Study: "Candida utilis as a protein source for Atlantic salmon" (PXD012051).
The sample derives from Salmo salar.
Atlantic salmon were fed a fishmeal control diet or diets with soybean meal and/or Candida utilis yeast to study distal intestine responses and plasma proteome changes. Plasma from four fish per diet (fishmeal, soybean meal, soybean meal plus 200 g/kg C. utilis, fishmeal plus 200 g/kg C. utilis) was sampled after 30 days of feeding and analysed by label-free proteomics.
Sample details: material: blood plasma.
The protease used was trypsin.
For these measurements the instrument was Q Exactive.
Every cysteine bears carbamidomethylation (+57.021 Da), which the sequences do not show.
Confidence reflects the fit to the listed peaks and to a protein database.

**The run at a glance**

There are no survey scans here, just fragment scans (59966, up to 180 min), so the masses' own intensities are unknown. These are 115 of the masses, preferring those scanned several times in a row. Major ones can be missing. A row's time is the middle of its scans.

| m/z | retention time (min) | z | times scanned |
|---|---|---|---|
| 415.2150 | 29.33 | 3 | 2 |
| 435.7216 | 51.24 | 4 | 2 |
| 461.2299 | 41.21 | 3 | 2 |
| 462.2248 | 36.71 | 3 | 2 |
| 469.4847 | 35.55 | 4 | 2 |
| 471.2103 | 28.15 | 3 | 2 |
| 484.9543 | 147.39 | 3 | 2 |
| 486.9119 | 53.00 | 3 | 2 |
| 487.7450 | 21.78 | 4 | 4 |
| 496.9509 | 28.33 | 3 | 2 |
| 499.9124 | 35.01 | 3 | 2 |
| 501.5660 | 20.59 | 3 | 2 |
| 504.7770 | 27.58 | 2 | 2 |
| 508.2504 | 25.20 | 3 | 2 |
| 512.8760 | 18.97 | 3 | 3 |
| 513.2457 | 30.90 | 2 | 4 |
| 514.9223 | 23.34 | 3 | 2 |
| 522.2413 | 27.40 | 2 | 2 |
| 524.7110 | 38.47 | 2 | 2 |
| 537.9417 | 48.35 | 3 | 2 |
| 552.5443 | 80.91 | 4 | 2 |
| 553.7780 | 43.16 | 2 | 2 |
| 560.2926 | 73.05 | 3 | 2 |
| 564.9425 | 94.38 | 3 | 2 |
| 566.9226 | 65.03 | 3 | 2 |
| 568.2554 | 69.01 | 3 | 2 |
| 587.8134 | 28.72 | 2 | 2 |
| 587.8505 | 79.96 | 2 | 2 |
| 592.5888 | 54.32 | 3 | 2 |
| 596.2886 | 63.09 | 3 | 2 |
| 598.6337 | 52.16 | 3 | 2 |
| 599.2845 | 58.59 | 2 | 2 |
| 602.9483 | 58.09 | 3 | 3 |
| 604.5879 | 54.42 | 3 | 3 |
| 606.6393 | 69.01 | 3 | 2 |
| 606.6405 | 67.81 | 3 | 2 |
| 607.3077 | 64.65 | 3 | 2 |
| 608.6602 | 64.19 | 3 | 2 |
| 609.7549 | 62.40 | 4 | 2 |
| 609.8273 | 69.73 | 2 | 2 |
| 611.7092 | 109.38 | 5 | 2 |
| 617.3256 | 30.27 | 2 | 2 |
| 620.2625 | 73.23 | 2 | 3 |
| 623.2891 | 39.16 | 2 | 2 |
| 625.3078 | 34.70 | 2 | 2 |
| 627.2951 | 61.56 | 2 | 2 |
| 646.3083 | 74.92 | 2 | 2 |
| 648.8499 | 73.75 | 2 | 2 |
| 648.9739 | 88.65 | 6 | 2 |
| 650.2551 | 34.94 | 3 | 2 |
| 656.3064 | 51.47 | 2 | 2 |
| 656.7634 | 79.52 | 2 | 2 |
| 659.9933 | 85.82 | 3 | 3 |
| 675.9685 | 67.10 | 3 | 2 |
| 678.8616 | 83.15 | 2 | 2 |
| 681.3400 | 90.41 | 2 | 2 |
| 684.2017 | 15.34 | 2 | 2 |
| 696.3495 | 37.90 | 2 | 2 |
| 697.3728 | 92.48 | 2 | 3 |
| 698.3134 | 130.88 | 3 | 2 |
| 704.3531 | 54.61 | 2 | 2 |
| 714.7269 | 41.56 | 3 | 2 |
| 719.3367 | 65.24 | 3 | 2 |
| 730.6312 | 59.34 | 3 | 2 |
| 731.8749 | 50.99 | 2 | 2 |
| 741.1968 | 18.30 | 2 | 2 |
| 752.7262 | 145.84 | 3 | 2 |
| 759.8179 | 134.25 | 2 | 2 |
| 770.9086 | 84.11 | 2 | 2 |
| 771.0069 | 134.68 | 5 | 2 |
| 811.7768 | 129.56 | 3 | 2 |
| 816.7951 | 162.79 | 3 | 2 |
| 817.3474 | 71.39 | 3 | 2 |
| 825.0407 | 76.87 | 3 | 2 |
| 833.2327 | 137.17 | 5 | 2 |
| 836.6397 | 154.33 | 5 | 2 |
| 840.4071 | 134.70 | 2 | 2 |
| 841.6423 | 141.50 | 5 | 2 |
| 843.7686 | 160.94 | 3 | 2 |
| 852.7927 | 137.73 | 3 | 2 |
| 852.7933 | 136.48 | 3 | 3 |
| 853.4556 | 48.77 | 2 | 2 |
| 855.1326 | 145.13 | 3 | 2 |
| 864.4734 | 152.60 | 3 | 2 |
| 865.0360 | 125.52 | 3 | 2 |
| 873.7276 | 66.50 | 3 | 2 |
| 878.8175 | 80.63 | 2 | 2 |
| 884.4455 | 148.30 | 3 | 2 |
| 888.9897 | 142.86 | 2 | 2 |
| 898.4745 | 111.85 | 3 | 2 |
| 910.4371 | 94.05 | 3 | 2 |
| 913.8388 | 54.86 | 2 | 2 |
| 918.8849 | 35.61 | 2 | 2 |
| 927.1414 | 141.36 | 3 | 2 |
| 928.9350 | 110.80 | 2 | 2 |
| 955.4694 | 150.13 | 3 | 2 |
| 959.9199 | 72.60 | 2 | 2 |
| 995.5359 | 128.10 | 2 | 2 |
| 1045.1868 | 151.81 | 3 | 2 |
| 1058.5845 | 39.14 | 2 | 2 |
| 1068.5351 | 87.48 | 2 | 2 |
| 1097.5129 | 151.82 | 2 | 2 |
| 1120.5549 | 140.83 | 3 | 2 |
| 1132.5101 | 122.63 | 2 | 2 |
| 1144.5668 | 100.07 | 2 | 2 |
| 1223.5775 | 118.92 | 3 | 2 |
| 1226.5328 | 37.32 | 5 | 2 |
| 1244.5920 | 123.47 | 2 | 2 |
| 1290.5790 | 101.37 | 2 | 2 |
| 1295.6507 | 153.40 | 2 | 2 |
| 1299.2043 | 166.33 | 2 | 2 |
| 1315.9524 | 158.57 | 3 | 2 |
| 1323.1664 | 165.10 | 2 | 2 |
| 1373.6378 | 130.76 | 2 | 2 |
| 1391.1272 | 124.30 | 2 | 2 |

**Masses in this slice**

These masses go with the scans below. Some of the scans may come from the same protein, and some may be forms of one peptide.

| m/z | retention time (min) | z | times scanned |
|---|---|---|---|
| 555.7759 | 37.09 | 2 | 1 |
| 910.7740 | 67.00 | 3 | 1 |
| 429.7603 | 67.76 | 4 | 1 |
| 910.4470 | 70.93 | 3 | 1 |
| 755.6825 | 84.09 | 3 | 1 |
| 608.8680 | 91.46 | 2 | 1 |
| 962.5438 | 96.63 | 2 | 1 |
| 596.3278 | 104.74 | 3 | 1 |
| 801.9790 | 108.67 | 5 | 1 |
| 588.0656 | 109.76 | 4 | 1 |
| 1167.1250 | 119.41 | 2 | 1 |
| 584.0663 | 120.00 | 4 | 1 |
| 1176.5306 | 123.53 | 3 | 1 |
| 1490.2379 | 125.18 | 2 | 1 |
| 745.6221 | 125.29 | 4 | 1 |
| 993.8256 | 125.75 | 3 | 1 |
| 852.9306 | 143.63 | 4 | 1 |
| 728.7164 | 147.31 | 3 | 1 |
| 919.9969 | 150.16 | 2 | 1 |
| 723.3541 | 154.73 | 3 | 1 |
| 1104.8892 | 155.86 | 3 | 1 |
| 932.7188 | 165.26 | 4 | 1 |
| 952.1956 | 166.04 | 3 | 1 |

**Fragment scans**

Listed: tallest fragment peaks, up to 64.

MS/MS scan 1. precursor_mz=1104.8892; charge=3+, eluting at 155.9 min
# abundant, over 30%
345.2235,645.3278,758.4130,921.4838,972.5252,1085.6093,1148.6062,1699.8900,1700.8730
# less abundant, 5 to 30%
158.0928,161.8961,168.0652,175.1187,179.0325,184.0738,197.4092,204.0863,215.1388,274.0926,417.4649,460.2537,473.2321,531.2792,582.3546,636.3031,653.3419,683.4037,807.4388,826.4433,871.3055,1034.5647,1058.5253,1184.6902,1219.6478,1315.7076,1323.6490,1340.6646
Assignments: y1 +R (175.1187), y3 +GL (345.2235), y4 +D (460.2537), y5 +A (531.2792), y6 +N (645.3278), y7 +L (758.4130), y8 +Y (921.4838), y1-NH3 (158.0928), b10-H2O (1058.5253)
Proposed peptide: GNIDGTILEYNAVLGALDNEANMYLNADGLR with an M+3 precursor
Probability: 45%
Lower-ranked matches: n/a
Protein: a variant or close relative of Apolipoprotein B-100 isoform X1 (apobb.1, A0A1S3M8X5), if the peptide is right

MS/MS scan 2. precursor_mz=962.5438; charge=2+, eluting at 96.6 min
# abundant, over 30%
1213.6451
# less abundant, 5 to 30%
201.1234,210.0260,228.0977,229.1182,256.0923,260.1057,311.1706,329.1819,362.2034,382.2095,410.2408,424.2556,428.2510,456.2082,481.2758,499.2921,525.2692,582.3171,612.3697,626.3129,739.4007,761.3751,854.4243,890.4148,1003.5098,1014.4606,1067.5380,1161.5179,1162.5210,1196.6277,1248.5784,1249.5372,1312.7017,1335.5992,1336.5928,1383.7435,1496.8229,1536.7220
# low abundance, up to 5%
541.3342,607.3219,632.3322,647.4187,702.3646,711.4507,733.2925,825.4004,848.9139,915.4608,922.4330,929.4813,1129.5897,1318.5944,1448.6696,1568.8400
Assignments: y5 (632.3322), y6 +E (761.3751), y7 +E (890.4148), y8 +L (1003.5098), y10 +PL (1213.6451), y10 2+ (607.3219), y11 +V (1312.7017), y12 +A (1383.7435), y13 +L (1496.8229), b5 (428.2510), b6 +L (541.3342), b7 +A (612.3697), b8 +V (711.4507), y10-NH3 (1196.6277), b5-H2O (410.2408)
Proposed peptide: GIVSALAVPLLEEENNKK
Probability: 90%
Lower-ranked matches: n/a
Protein: Apolipoprotein B-100 isoform X1 (apobb.1, A0A1S3M8X5)

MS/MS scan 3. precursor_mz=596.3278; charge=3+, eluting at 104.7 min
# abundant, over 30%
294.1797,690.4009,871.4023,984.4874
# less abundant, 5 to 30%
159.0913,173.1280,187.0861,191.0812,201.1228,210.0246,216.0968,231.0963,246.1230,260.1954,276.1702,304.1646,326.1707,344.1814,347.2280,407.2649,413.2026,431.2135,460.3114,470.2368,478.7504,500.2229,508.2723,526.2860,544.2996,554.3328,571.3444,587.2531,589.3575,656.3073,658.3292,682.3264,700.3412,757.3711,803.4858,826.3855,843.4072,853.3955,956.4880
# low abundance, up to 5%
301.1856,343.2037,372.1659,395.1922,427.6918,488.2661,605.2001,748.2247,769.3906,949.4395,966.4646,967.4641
Assignments: y2 +LK (260.1954), y3 +S (347.2280), y4 +L (460.3114), y5 +E (589.3575), y6 +T (690.4009), y7 +I (803.4858), b2 +SQ (216.0968), b4 +FH (500.2229), b5 +S (587.2531), b6 +L (700.3412), b8 +GN (871.4023), b9 +L (984.4874), y5-H2O (571.3444), b6-H2O (682.3264), b8-H2O (853.3955), b8-NH3 2+ (427.6918), b9-NH3 (967.4641), a8 (843.4072), a9 (956.4880), internal SL-CO (173.1280), internal SL (201.1228), internal TE (231.0963), internal ITE-H2O (326.1707), internal ITE (344.1814), internal FHS (372.1659), internal TELS (431.2135)
Proposed peptide: SQFHSLGNLITELSLK
Probability: 99%
Lower-ranked matches: n/a
Protein: a variant or close relative of Apolipoprotein B-100 isoform X1 (apobb.1, A0A1S3M8X5)

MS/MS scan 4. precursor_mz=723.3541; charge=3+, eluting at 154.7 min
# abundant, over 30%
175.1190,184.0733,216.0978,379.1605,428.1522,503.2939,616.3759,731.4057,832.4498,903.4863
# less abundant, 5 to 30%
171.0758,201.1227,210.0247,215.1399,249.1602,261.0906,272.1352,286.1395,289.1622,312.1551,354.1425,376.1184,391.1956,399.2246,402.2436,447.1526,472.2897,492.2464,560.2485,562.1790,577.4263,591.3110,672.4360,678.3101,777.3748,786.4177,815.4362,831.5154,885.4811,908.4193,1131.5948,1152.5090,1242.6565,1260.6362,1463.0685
Assignments: y1 +R (175.1190), y2 +N (289.1622), y3 +L (402.2436), y4 +T (503.2939), y5 +I (616.3759), y6 +D (731.4057), y7 +T (832.4498), y8 +A (903.4863), y10 +DI (1131.5948), y11 +E (1260.6362), b2 +TN (216.0978), b3 +Y (379.1605), b4 +I (492.2464), b5 +V (591.3110), b7 +N[+0.9840]A (777.3748), b8 +M (908.4193), y2-NH3 (272.1352), y7-NH3 (815.4362), y8-H2O (885.4811), internal IT (215.1399), internal ME (261.0906), internal VN[+0.9840]A (286.1395), internal MED (376.1184), internal NYI (391.1956), internal IVN[+0.9840]A (399.2246), internal N[+0.9840]AME (447.1526)
Proposed peptide: TNYIVN[+0.9840]AMEDIATDITLNR
Probability: 95%
Lower-ranked matches: n/a
Protein: Apolipoprotein B-100 isoform X1 (apobb.1, A0A1S3M8X5)

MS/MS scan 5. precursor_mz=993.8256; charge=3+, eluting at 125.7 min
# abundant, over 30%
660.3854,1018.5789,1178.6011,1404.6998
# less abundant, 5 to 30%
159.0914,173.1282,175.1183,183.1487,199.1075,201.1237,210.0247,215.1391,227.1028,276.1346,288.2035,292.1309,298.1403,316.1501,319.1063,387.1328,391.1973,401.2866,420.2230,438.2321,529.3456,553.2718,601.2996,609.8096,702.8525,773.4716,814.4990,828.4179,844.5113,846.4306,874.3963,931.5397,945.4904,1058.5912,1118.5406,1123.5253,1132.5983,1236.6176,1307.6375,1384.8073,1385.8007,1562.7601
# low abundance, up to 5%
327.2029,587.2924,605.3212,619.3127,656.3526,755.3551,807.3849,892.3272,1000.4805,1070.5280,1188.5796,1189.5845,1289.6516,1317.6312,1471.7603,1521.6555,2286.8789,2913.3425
Assignments: y1 +R (175.1183), y2 +L (288.2035), y3 +I (401.2866), y4 +Q (529.3456), y5 +M (660.3854), y6 +I (773.4716), y7 +A (844.5113), y8 +S (931.5397), y9 +S (1018.5789), y10 +C (1178.6011), y11 +E (1307.6375), y12 +P (1404.6998), y12 2+ (702.8525), y14 +GT (1562.7601), b8 (846.4306), b10 +VL (1058.5912), b8-H2O (828.4179), internal TP (199.1075), internal LT (215.1391), internal PE (227.1028), internal YQ (292.1309), internal CGT (319.1063), internal PEC (387.1328), internal YQV (391.1973)
Proposed peptide: VSGPLTYQVLAQCGTPECSSAIMQILR
Probability: 99%
Lower-ranked matches: n/a
Protein: Apolipoprotein B-100 isoform X1 (apobb.1, A0A1S3M8X5)

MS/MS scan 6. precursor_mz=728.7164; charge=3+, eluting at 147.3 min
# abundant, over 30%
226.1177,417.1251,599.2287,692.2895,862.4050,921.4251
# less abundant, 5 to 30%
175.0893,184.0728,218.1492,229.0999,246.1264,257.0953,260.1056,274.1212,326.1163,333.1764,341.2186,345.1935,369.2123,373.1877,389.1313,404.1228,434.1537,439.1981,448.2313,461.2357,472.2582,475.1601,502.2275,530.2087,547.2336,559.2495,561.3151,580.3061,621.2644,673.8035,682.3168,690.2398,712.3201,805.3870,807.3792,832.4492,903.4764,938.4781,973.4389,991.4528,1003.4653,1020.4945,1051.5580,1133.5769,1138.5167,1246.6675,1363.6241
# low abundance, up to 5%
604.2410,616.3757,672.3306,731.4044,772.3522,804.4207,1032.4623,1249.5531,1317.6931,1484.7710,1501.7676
Assignments: y4 (448.2313), y5 +L (561.3151), y7 +DM (807.3792), y8 +N (921.4251), y9 +V (1020.4945), y10 +L (1133.5769), y11 +L (1246.6675), y12 +A (1317.6931), y14 +PS (1501.7676), b3 +AMG (260.1056), b4 +L (373.1877), b5 +V (472.2582), b10 (938.4781), b11 +L (1051.5580), y9-NH3 (1003.4653), y14-NH3 (1484.7710), a2 (175.0893), a4 (345.1935), internal AMA (274.1212), internal PSAL (369.2123), internal PNPSAL (580.3061)
Proposed peptide: AMGLVPNPSALLVNDMLAMAR
Probability: 99%
Lower-ranked matches: n/a
Protein: Apolipoprotein B-100 isoform X1 (apobb.1, A0A1S3M8X5)

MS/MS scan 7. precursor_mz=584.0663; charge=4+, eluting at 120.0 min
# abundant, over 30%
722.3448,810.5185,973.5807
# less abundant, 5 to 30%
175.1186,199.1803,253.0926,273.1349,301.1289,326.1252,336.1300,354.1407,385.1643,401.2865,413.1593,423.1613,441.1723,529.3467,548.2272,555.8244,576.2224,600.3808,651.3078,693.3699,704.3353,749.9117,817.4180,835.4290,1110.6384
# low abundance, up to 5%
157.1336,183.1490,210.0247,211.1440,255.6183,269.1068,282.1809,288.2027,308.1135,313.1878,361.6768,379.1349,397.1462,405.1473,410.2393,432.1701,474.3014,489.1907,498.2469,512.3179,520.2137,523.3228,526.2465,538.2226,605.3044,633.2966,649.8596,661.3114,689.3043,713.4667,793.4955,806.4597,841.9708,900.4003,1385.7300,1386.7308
Assignments: y1 +R (175.1186), y2 +I (288.2027), y3 +L (401.2865), y4 +Q (529.3467), y5 +A (600.3808), y6 +L (713.4667), y7 +P (810.5185), y8 +Y (973.5807), y9 +H (1110.6384), y9 2+ (555.8244), y11 2+ +GM (649.8596), y12 +S (1385.7300), y12 2+ (693.3699), y13 2+ +I (749.9117), y14 2+ +L (806.4597), y15 2+ +A (841.9708), b2 +DH (253.0926), b3 +T (354.1407), b4 +S (441.1723), b5 +P (538.2226), b6 +L (651.3078), b7 +A (722.3448), b7 2+ (361.6768), b8 +L (835.4290), y4-NH3 (512.3179), y7-NH3 (793.4955), b3-H2O (336.1300), b4-H2O (423.1613), b5-H2O (520.2137), b6-H2O (633.2966), b7-H2O (704.3353), b8-H2O (817.4180), internal PL-CO (183.1490), internal PL (211.1440), internal MH (269.1068), internal HY-CO (273.1349), internal PLA (282.1809), internal HY (301.1289), internal LAQ (313.1878), internal GMH (326.1252), internal PLAQ (410.2393), internal SGMH (413.1593), internal MHY (432.1701), internal GMHY (489.1907), internal PLAQL (523.3228), y12 M+1 (1386.7308)
Proposed peptide: DHTSPLALISGMHYPLAQLIR
Probability: 99%
Lower-ranked matches: n/a
Protein: Apolipoprotein B-100 isoform X1 (apobb.1, A0A1S3M8X5)

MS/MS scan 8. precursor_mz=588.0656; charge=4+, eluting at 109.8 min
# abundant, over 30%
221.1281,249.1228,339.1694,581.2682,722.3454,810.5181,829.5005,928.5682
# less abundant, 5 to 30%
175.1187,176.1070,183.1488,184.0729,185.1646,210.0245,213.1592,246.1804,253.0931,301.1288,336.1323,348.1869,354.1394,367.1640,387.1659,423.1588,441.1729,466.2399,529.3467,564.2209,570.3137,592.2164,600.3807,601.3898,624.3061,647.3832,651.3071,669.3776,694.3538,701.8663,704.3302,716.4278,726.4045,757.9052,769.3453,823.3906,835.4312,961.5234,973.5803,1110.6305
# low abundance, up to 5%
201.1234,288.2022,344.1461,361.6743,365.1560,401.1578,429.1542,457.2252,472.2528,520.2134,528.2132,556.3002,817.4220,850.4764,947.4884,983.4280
Compared with scan 7, this peptide measures about 16.00 Da heavier. The peaks in common include that scan's b8, y1, y2, y4, y5, y7, y8 and y9. Moved by the same mass, divided by the ion's charge: that scan's y13 2+ to 757.9052.
Assignments: y1 +R (175.1187), y2 +I (288.2022), y4 +QL (529.3467), y5 +A (600.3807), y7 +PL (810.5181), y8 +Y (973.5803), y9 +H (1110.6305), y13 2+ (757.9052), b2 +DH (253.0931), b3 +T (354.1394), b4 +S (441.1729), b6 +PL (651.3071), b7 +A (722.3454), b7 2+ (361.6743), b8 +L (835.4312), b3-H2O (336.1323), b4-H2O (423.1588), b5-H2O (520.2134), b7-H2O (704.3302), b8-H2O (817.4220), internal SGM[+15.9949]H (429.1542)
Proposed peptide: DHTSPLALISGM[+15.9949]HYPLAQLIR
Probability: 99%
Lower-ranked matches: n/a
Protein: Apolipoprotein B-100 isoform X1 (apobb.1, A0A1S3M8X5)
Likely co-fragmented peptide: EQFLVYCEIDSFGR (3+), giving y4 (466.2399), y5 (581.2682), y6 (694.3538), y7 (823.3906), y8 (983.4280)

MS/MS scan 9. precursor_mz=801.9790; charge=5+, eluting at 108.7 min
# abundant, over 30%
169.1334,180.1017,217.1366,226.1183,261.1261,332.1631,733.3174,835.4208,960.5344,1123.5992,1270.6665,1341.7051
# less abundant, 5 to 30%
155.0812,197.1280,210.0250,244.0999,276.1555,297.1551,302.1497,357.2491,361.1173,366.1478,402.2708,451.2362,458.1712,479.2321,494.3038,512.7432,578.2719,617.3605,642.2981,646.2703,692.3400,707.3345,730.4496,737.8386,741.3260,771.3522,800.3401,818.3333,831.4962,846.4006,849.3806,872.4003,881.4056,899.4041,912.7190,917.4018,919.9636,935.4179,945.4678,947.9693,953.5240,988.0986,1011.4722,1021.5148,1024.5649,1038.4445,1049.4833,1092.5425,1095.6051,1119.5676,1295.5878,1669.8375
Assignments: y3 +PLK (357.2491), y4 +H (494.3038), y8 (953.5240), y9 +A (1024.5649), y10 +A (1095.6051), y16 (1669.8375), y16 2+ (835.4208), y19 2+ +GPA (947.9693), y20 2+ +F (1021.5148), y22 2+ +PV (1119.5676), b9 (935.4179), b8-H2O (818.3333), b9-H2O (917.4018)
Proposed peptide: TTGCSLSEVVNMDAEGNPVFGPAPGSDAFAAAMEKHPLK with an M+3 precursor
Probability: 55%
Lower-ranked matches: TTGCSLSEVVNMDAEGN[+0.9840]PVFGPAPGSDAFAAAMEKHPLK with an M+2 precursor [25%]; TTGCSLSEVVN[+0.9840]MDAEGNPVFGPAPGSDAFAAAMEKHPLK with an M+2 precursor [10%]
The extra dalton could be deamidation or an isotope peak.
Protein: Apolipoprotein B-100 isoform X1 (apobb.1, A0A1S3M8X5)

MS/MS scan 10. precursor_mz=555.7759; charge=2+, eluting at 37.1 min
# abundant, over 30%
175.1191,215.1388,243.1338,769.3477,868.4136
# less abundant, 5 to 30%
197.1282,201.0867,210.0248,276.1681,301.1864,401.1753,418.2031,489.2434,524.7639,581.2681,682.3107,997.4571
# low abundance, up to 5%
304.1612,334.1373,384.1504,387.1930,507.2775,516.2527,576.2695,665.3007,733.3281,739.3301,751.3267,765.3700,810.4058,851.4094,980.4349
Assignments: y1 +R (175.1191), y2 +E (304.1612), y3 +N (418.2031), y4 +Y (581.2681), y5 +T (682.3107), y6 +S (769.3477), y7 +V (868.4136), y8 +E (997.4571), b2 +LE (243.1338), y3-NH3 (401.1753), y8-NH3 (980.4349), a2 (215.1388)
Proposed peptide: LEVSTYNER
Probability: 99%
Lower-ranked matches: n/a
Protein: Apolipoprotein B-100 isoform X1 (apobb.1, A0A1S3M8X5)

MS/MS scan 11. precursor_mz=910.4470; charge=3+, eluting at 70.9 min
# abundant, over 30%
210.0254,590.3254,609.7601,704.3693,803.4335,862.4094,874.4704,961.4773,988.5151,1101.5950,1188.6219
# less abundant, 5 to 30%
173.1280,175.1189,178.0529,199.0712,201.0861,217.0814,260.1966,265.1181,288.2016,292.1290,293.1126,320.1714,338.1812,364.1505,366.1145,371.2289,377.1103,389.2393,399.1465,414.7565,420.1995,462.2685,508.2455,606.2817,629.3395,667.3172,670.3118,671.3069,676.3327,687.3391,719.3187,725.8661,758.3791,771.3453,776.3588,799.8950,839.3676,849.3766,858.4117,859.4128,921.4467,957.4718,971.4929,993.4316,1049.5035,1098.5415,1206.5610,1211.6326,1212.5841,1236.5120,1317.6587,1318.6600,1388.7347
Assignments: y1 +R (175.1189), y2 +L (288.2016), y4 +SS (462.2685), y6 +GA (590.3254), y7 +N (704.3693), y8 +V (803.4335), y9 +A (874.4704), y10 +N (988.5151), y11 +L (1101.5950), y12 +S (1188.6219), y13 +E (1317.6587), b3 +SLH (338.1812), b5 +KY (629.3395), b6 +E (758.3791), b7 +Y (921.4467), b8 +Q (1049.5035), b10 2+ +YE (671.3069), b12 2+ +AE (771.3453), y7-NH3 (687.3391), y10-NH3 (971.4929), b3-H2O (320.1714), b14-H2O 2+ (862.4094), a2 (173.1280), internal ES-H2O (199.0712), internal EA (201.0861), internal ES (217.0814), internal YE-CO (265.1181), internal YQ (292.1290), internal YE (293.1126), internal YEA (364.1505), y13 M+1 (1318.6600)
Proposed peptide: SLHKYEYQYEAESLNAVNGASSLR
Probability: 99%
Lower-ranked matches: n/a
Protein: Apolipoprotein B-100 isoform X1 (apobb.1, A0A1S3M8X5)

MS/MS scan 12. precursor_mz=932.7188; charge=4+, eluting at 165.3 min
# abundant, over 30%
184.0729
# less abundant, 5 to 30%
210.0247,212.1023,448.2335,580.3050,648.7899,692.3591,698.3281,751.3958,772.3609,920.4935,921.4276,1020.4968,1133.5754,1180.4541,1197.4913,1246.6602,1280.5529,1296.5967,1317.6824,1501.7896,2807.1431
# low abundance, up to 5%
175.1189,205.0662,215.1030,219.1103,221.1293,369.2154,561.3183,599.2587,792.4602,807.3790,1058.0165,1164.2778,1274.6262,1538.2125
Assignments: y1 +R (175.1189), y4 +AMA (448.2335), y5 +L (561.3183), y6 +M (692.3591), y7 +D (807.3790), y8 +N (921.4276), y9 +V (1020.4968), y10 +L (1133.5754), y11 +L (1246.6602), y14 +PSA (1501.7896), y14 2+ (751.3958), b11 (1197.4913), a2 (221.1293), internal PN (212.1023), internal VD (215.1030), internal PSAL (369.2154), internal PNPSAL (580.3050)
Proposed peptide: TFDNSAFEVDAVVFAMGLVPNPSALLVNDMLAMAR with an M+2 precursor
Probability: 85%
Lower-ranked matches: n/a
Protein: Apolipoprotein B-100 isoform X1 (apobb.1, A0A1S3M8X5)

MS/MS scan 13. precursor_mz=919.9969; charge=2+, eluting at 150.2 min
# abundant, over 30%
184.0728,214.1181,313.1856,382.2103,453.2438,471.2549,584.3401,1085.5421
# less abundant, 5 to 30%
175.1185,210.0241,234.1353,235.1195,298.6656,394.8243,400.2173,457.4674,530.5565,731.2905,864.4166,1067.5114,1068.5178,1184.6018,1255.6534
Assignments: y9 (1085.5421), y10 +V (1184.6018), y11 +A (1255.6534), b2 +[+43.0058]-GI (214.1181), b3 +V (313.1856), b4 +S (400.2173), b5 +A (471.2549), b6 +L (584.3401), y9-NH3 (1068.5178), b4-H2O (382.2103), b5-H2O (453.2438)
Proposed peptide: [+43.0058]-GIVSALAVPLLEEENNK
Probability: 40%
Lower-ranked matches: n/a
Protein: Apolipoprotein B-100 isoform X1 (apobb.1, A0A1S3M8X5), if the peptide is right

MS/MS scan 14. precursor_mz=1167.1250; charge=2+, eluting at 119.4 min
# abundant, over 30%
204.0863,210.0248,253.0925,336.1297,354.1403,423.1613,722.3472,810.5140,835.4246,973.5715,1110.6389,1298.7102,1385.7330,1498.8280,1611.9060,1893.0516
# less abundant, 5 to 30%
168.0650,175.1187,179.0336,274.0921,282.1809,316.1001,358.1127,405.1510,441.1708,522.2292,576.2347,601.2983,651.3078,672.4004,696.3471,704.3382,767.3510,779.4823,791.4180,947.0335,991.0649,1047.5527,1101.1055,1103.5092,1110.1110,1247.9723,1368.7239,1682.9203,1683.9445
The same neutral mass as scan 7, in a different charge state. Recurring here: that scan's b6, b7, b8, y1, y7, y8, y9 and y12.
Assignments: y1 +R (175.1187), y7 (810.5140), y8 +Y (973.5715), y9 +H (1110.6389), y11 +GM (1298.7102), y12 +S (1385.7330), y13 +I (1498.8280), y14 +L (1611.9060), y15 +A (1682.9203), y17 +PL (1893.0516), y17 2+ (947.0335), b2 +DH (253.0925), b3 +T (354.1403), b4 +S (441.1708), b6 +PL (651.3078), b7 +A (722.3472), b8 +L (835.4246), y12-NH3 (1368.7239), y20-NH3 2+ (1101.1055), b3-H2O (336.1297), b4-H2O (423.1613), b7-H2O (704.3382), internal PLA (282.1809)
Proposed peptide: DHTSPLALISGMHYPLAQLIR
Probability: 99%
Lower-ranked matches: n/a
Protein: Apolipoprotein B-100 isoform X1 (apobb.1, A0A1S3M8X5)

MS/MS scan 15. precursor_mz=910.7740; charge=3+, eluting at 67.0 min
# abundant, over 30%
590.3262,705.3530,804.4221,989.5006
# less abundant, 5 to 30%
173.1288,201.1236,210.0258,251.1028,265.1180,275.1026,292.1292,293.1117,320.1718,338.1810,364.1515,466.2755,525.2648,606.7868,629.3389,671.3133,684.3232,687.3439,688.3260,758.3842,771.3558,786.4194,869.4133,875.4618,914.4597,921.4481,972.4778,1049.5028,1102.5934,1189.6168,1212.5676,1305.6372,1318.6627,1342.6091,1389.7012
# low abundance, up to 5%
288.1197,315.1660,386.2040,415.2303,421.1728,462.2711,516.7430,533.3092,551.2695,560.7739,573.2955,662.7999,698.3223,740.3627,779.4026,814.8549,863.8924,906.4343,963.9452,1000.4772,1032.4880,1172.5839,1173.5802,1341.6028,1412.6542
Relative to scan 11, this peptide measures about 0.98 Da heavier. The peaks in common include that scan's b5, b6, b7, b8, b10 2+, b12 2+, y4 and y6. Shifted by that mass: scan 11's y7 to 705.3530, y8 to 804.4221, y9 to 875.4618, y10 to 989.5006, y11 to 1102.5934.
Assignments: y4 (462.2711), y5 +A (533.3092), y6 +G (590.3262), y7 +N[+0.9840] (705.3530), y8 +V (804.4221), y9 +A (875.4618), y10 +N (989.5006), y11 +L (1102.5934), y12 +S (1189.6168), y13 +E (1318.6627), y14 +A (1389.7012), b2 +SL (201.1236), b3 +H (338.1810), b4 +K (466.2755), b5 +Y (629.3389), b6 +E (758.3842), b7 +Y (921.4481), b8 +Q (1049.5028), b8 2+ (525.2648), b9 +Y (1212.5676), b9 2+ (606.7868), b10 +E (1341.6028), b10 2+ (671.3133), b11 +A (1412.6542), b12 2+ +E (771.3558), b13 2+ +S (814.8549), b16 2+ +LNA (963.9452), y6-NH3 (573.2955), y7-H2O (687.3439), y7-NH3 (688.3260), y8-H2O (786.4194), y10-NH3 (972.4778), y12-NH3 (1172.5839), b3-H2O (320.1718), b6-H2O (740.3627), b8-NH3 (1032.4880), b8-NH3 2+ (516.7430), b10-NH3 2+ (662.7999), b11-NH3 2+ (698.3223), a2 (173.1288), internal YE-CO (265.1180), internal YE-H2O (275.1026), internal AES (288.1197), internal YQ (292.1292), internal YE (293.1117), internal SLN (315.1660), internal YEA (364.1515), internal SLNA (386.2040), internal EYQ (421.1728), y12-NH3 M+1 (1173.5802)
Proposed peptide: SLHKYEYQYEAESLNAVN[+0.9840]GASSLR
Probability: 99%
Lower-ranked matches: n/a
Protein: Apolipoprotein B-100 isoform X1 (apobb.1, A0A1S3M8X5)

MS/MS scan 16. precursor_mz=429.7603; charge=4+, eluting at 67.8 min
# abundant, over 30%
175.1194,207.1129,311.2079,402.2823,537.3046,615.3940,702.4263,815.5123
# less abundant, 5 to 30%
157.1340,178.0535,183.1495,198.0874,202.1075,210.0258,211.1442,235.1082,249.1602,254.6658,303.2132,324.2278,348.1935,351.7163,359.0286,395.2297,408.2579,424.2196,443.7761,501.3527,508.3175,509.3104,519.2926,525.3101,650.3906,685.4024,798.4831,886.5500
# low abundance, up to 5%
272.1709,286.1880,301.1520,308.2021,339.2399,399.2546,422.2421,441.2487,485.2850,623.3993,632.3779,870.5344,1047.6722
Assignments: y1 +R (175.1194), y2 +K (303.2132), y3 +V (402.2823), y4 +V (501.3527), y5 +N (615.3940), y5 2+ (308.2021), y6 +S (702.4263), y6 2+ (351.7163), y7 +L (815.5123), y7 2+ (408.2579), y8 +A (886.5500), y8 2+ (443.7761), y9 2+ +Y (525.3101), b4 (441.2487), y2-NH3 (286.1880), y6-NH3 (685.4024), y7-NH3 (798.4831), y7-H2O 2+ (399.2546), b2-H2O (198.0874), b4-NH3 (424.2196), b5-NH3 (537.3046), b6-NH3 (650.3906), internal PI-CO (183.1495), internal YA-CO (207.1129), internal PI (211.1442), internal YA (235.1082), internal SNV (301.1520), internal PIL (324.2278), internal KPI (339.2399), internal LYA (348.1935)
Proposed peptide: QSKPILYALSNVVKR
Probability: 99%
Lower-ranked matches: n/a
Protein: Apolipoprotein B-100 isoform X1 (apobb.1, A0A1S3M8X5)

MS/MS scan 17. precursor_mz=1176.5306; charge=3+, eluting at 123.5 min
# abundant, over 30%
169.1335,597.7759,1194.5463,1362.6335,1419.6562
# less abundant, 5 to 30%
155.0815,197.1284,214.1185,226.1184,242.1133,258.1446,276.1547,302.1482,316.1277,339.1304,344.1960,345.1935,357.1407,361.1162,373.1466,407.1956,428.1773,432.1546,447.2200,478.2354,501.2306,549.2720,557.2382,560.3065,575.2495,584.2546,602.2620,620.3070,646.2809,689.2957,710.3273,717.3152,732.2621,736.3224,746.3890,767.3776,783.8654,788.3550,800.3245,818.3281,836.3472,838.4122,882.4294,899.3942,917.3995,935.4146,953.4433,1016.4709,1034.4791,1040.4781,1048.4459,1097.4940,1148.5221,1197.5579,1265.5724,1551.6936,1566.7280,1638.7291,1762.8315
Assignments: y2 +EK (276.1547), y3 +M (407.1956), y4 +A (478.2354), y5 +A (549.2720), y6 +A (620.3070), y7 +F (767.3776), y8 +A (838.4122), y9 +D (953.4433), y10 +S (1040.4781), y11 +G (1097.4940), y12 +P (1194.5463), y12 2+ (597.7759), y13 +A (1265.5724), y14 +P (1362.6335), y15 +G (1419.6562), y15 2+ (710.3273), y16 +F (1566.7280), y16 2+ (783.8654), y18 +PV (1762.8315), b8 (836.3472), b9 +V (935.4146), b10 +V (1034.4791), b11 +N (1148.5221), y2-H2O (258.1446), y6-NH3 2+ (302.1482), b3-H2O (242.1133), b6-H2O (602.2620), b7-H2O (689.2957), b8-H2O (818.3281), b9-H2O (917.3995), b10-H2O (1016.4709), internal GP (155.0815), internal PV-CO (169.1335), internal PV (197.1284), internal VN (214.1185), internal GPA (226.1184), internal PVF (344.1960), internal PGSD (357.1407), internal NMD (361.1162), internal PGSDA (428.1773), internal NMDA (432.1546), internal PGSDAF (575.2495)
Proposed peptide: TTGCSLSEVVNMDAEGNPVFGPAPGSDAFAAAMEK
Probability: 99%
Lower-ranked matches: n/a
Protein: Apolipoprotein B-100 isoform X1 (apobb.1, A0A1S3M8X5)

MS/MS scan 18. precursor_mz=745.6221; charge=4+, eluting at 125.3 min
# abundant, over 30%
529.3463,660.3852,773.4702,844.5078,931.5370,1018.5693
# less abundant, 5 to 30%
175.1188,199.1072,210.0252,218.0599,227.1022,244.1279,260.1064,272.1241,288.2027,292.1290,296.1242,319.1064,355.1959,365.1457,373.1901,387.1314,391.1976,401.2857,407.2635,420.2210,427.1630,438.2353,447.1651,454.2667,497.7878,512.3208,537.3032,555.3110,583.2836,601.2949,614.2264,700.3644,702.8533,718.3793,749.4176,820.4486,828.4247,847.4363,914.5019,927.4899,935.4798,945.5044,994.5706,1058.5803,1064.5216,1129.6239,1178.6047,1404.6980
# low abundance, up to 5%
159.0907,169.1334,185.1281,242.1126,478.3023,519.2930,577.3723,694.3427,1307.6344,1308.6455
Same neutral mass as scan 5, at another charge and at about the same time. Shared peaks include that scan's y6, y7, y8, y9, y10, y11, y12 and y12 2+.
Assignments: y1 +R (175.1188), y2 +L (288.2027), y3 +I (401.2857), y4 +Q (529.3463), y5 +M (660.3852), y6 +I (773.4702), y7 +A (844.5078), y8 +S (931.5370), y9 +S (1018.5693), y10 +C (1178.6047), y11 +E (1307.6344), y12 +P (1404.6980), y12 2+ (702.8533), b3 +VSG (244.1279), b5 +PL (454.2667), b6 +T (555.3110), b7 +Y (718.3793), b9 +QV (945.5044), b10 +L (1058.5803), b11 +A (1129.6239), y4-NH3 (512.3208), y8-NH3 (914.5019), y12-NH3 2+ (694.3427), b6-H2O (537.3032), b7-H2O (700.3644), b8-H2O (828.4247), b9-H2O (927.4899), internal LA (185.1281), internal TP (199.1072), internal CG (218.0599), internal PE (227.1022), internal SGP (242.1126), internal MQ (260.1064), internal YQ (292.1290), internal CGT (319.1064), internal SGPL (355.1959), internal IMQ (373.1901), internal PEC (387.1314), internal YQV (391.1976), internal QCGT (447.1651), y11 M+1 (1308.6455)
Proposed peptide: VSGPLTYQVLAQCGTPECSSAIMQILR
Probability: 99%
Lower-ranked matches: n/a
Protein: Apolipoprotein B-100 isoform X1 (apobb.1, A0A1S3M8X5)

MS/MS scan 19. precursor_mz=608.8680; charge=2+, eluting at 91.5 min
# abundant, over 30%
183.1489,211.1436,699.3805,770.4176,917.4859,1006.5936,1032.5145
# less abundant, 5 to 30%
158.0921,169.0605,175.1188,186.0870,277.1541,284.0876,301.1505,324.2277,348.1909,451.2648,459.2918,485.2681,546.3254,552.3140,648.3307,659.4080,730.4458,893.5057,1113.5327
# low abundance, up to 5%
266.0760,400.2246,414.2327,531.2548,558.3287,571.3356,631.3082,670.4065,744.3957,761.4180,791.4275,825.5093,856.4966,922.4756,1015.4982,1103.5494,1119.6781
Assignments: y4 (459.2918), y5 +S (546.3254), y6 +L (659.4080), y7 +A (730.4458), y8 +Y (893.5057), y9 +L (1006.5936), y10 +I (1119.6781), b2 +PI (211.1436), b3 +L (324.2277), b5 +YA (558.3287), a2 (183.1489), internal LY (277.1541), internal SNV (301.1505), internal LYA (348.1909), internal LSNV (414.2327)
Proposed peptide: PILYALSNVVK
Probability: 99%
Lower-ranked matches: n/a
Protein: Apolipoprotein B-100 isoform X1 (apobb.1, A0A1S3M8X5)

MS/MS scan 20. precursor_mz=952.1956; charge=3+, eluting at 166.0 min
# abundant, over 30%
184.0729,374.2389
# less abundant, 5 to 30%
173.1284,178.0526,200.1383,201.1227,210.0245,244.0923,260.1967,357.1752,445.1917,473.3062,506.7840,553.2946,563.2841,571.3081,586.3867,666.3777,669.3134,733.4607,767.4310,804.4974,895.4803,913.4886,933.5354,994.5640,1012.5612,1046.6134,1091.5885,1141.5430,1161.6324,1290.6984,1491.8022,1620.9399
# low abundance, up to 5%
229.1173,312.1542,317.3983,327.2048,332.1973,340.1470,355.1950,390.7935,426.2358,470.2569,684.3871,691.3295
Assignments: y2 +LK (260.1967), y3 +N (374.2389), y4 +V (473.3062), y5 +L (586.3867), b2 +QN[+0.9840] (244.0923), b3 +L (357.1752), b4 +I (470.2569), b3-NH3 (340.1470)
Proposed peptide: QN[+0.9840]LIALTEEYAITLEYLEASLVNLK with an M+2 precursor
Probability: 65%
Lower-ranked matches: n/a
Protein: a variant or close relative of Apolipoprotein B-100 isoform X1 (apobb.1, A0A1S3M8X5), if the peptide is right

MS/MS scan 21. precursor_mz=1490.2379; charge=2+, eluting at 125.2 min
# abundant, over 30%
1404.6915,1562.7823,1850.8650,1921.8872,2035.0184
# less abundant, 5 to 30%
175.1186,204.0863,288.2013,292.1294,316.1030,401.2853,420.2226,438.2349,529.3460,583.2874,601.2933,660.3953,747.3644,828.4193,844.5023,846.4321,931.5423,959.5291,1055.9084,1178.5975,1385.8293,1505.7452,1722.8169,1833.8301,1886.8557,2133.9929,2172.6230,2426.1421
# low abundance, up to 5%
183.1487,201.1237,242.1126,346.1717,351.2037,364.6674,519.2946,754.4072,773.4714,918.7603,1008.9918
The same neutral mass as scan 18, in a different charge state and at about the same time. Recurring here: scan 18's y3, y4, y5, y6, y7, y8, y10 and y12.
Assignments: y1 +R (175.1186), y2 +L (288.2013), y3 +I (401.2853), y4 +Q (529.3460), y5 +M (660.3953), y6 +I (773.4714), y7 +A (844.5023), y8 +S (931.5423), y10 +CS (1178.5975), y12 +PE (1404.6915), y13 +T (1505.7452), y14 +G (1562.7823), y15 +C (1722.8169), y16 +Q (1850.8650), y17 +A (1921.8872), b8 (846.4321), y16-NH3 (1833.8301), y18-H2O 2+ (1008.9918), b8-H2O (828.4193), internal SGP (242.1126), internal YQ (292.1294)
Proposed peptide: VSGPLTYQVLAQCGTPECSSAIMQILR
Probability: 99%
Lower-ranked matches: n/a
Protein: Apolipoprotein B-100 isoform X1 (apobb.1, A0A1S3M8X5)

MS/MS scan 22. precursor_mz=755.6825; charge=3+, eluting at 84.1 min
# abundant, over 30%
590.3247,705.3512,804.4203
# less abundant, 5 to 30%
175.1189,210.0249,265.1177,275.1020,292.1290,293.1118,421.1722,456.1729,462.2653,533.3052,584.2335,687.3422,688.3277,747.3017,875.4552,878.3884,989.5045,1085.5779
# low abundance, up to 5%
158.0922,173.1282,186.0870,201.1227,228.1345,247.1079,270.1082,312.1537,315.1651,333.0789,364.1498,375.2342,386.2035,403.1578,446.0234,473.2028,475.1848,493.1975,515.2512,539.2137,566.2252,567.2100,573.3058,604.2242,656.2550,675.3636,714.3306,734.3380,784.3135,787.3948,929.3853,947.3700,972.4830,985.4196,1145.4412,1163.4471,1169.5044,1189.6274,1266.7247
Relative to scan 15, this peptide measures about 465.27 Da lighter. Recurring here: that scan's y4, y5, y6, y7, y8, y9, y10 and y12. Shifted by that mass: scan 15's b6 to 293.1118 (b2 here), b7 to 456.1729 (b3 here), b8 to 584.2335 (b4 here), b9 to 747.3017 (b5 here), b11 to 947.3700 (b7 here).
Assignments: y1 +R (175.1189), y3 +SL (375.2342), y4 +S (462.2653), y5 +A (533.3052), y6 +G (590.3247), y7 +N[+0.9840] (705.3512), y8 +V (804.4203), y9 +A (875.4552), y10 +N (989.5045), y12 +SL (1189.6274), b2 +YE (293.1118), b3 +Y (456.1729), b4 +Q (584.2335), b5 +Y (747.3017), b7 +EA (947.3700), b9 +ES (1163.4471), y1-NH3 (158.0922), y6-NH3 (573.3058), y7-H2O (687.3422), y7-NH3 (688.3277), y8-NH3 (787.3948), y10-NH3 (972.4830), b2-H2O (275.1020), b4-H2O (566.2252), b4-NH3 (567.2100), b9-H2O (1145.4412), a2 (265.1177), internal SL-CO (173.1282), internal NA (186.0870), internal SL (201.1227), internal LN (228.1345), internal YQ (292.1290), internal SLN (315.1651), internal YEA (364.1498), internal SLNA (386.2035), internal EYQ-H2O (403.1578), internal EYQ (421.1722)
Proposed peptide: YEYQYEAESLNAVN[+0.9840]GASSLR
Probability: 99%
Lower-ranked matches: n/a
Protein: Apolipoprotein B-100 isoform X1 (apobb.1, A0A1S3M8X5)

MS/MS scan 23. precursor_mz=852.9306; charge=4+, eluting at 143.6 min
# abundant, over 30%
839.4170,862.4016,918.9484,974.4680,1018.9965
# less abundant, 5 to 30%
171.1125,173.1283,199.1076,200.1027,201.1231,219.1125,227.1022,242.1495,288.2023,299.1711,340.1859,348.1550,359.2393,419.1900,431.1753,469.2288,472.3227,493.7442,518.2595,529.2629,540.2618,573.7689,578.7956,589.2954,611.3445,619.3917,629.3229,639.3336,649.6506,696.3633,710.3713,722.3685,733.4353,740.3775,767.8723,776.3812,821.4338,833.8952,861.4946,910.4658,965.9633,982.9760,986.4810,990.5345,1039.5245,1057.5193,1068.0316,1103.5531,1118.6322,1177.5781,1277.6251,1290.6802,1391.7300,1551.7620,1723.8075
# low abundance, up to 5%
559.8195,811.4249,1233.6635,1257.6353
Assignments: y2 +LR (288.2023), y3 +A (359.2393), y4 +L (472.3227), y5 +F (619.3917), y6 +N (733.4353), y7 +Q (861.4946), y8 +E (990.5345), y9 +K (1118.6322), y9 2+ (559.8195), y10 +D (1233.6635), y11 +G (1290.6802), y12 +T (1391.7300), y12 2+ (696.3633), y13 +C (1551.7620), y13 2+ (776.3812), y14 2+ +D (833.8952), y15 +G (1723.8075), y15 2+ (862.4016), y16 2+ +L (918.9484), y17 2+ +Q (982.9760), b2 +VT (201.1231), b7 (740.3775), b10 +VAE (1039.5245), b12 +FA (1257.6353), y13-NH3 2+ (767.8723), y17-NH3 2+ (974.4680), b7-H2O (722.3685), b8-H2O (821.4338), a2 (173.1283), internal AV (171.1125), internal TP (199.1076), internal FA (219.1125), internal PE (227.1022), internal QL (242.1495), internal QLG (299.1711), internal PEI (340.1859), internal AEF (348.1550), internal AEFA (419.1900), internal PEIE (469.2288), internal PEIEA (540.2618), internal PEIEAV (639.3336)
Proposed peptide: VTPEIEAVAEFAVSQLGDCTGDKEQNFLALR with an M+1 precursor
Probability: 99%
Lower-ranked matches: n/a
Protein: a variant or close relative of Apolipoprotein B-100 isoform X1 (apobb.1, A0A1S3M8X5)

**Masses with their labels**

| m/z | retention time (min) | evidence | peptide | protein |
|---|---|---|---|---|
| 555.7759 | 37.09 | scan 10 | LEVSTYNER | apobb.1 |
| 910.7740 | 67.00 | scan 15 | SLHKYEYQYEAESLNAVN[+0.9840]GASSLR | apobb.1 |
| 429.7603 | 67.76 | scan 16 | QSKPILYALSNVVKR | apobb.1 |
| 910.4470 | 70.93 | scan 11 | SLHKYEYQYEAESLNAVNGASSLR | apobb.1 |
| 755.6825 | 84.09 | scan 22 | YEYQYEAESLNAVN[+0.9840]GASSLR | apobb.1 |
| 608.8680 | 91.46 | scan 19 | PILYALSNVVK | apobb.1 |
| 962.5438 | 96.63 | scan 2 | GIVSALAVPLLEEENNKK | apobb.1 |
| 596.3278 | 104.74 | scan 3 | SQFHSLGNLITELSLK | a variant or close relative of apobb.1 |
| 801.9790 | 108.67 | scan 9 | TTGCSLSEVVNMDAEGNPVFGPAPGSDAFAAAMEKHPLK with an M+3 precursor (uncertain) | apobb.1 |
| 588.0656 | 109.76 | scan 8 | DHTSPLALISGM[+15.9949]HYPLAQLIR | apobb.1 |
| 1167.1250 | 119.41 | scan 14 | DHTSPLALISGMHYPLAQLIR | apobb.1 |
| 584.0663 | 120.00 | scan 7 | DHTSPLALISGMHYPLAQLIR | apobb.1 |
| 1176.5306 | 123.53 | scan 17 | TTGCSLSEVVNMDAEGNPVFGPAPGSDAFAAAMEK | apobb.1 |
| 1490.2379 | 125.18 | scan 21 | VSGPLTYQVLAQCGTPECSSAIMQILR | apobb.1 |
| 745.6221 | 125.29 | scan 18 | VSGPLTYQVLAQCGTPECSSAIMQILR | apobb.1 |
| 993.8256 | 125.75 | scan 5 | VSGPLTYQVLAQCGTPECSSAIMQILR | apobb.1 |
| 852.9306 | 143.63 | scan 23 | VTPEIEAVAEFAVSQLGDCTGDKEQNFLALR with an M+1 precursor | a variant or close relative of apobb.1 |
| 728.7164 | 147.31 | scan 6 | AMGLVPNPSALLVNDMLAMAR | apobb.1 |
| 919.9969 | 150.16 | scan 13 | [+43.0058]-GIVSALAVPLLEEENNK (only a guess) | apobb.1, if the peptide is right |
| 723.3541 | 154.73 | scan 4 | TNYIVN[+0.9840]AMEDIATDITLNR | apobb.1 |
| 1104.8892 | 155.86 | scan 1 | GNIDGTILEYNAVLGALDNEANMYLNADGLR with an M+3 precursor (only a guess) | a variant or close relative of apobb.1, if the peptide is right |
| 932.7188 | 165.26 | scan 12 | TFDNSAFEVDAVVFAMGLVPNPSALLVNDMLAMAR with an M+2 precursor | apobb.1 |
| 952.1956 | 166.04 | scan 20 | QN[+0.9840]LIALTEEYAITLEYLEASLVNLK with an M+2 precursor (uncertain) | a variant or close relative of apobb.1, if the peptide is right |

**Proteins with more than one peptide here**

- Scans 2, 3, 4, 5, 6, 7, 8, 9, 10, 11, 12, 14, 15, 16, 17, 18, 19, 21, 22 and 23: 15 peptides of Apolipoprotein B-100 isoform X1 (apobb.1, A0A1S3M8X5) or of its close relatives. Scans 1, 13 and 20 may belong here too.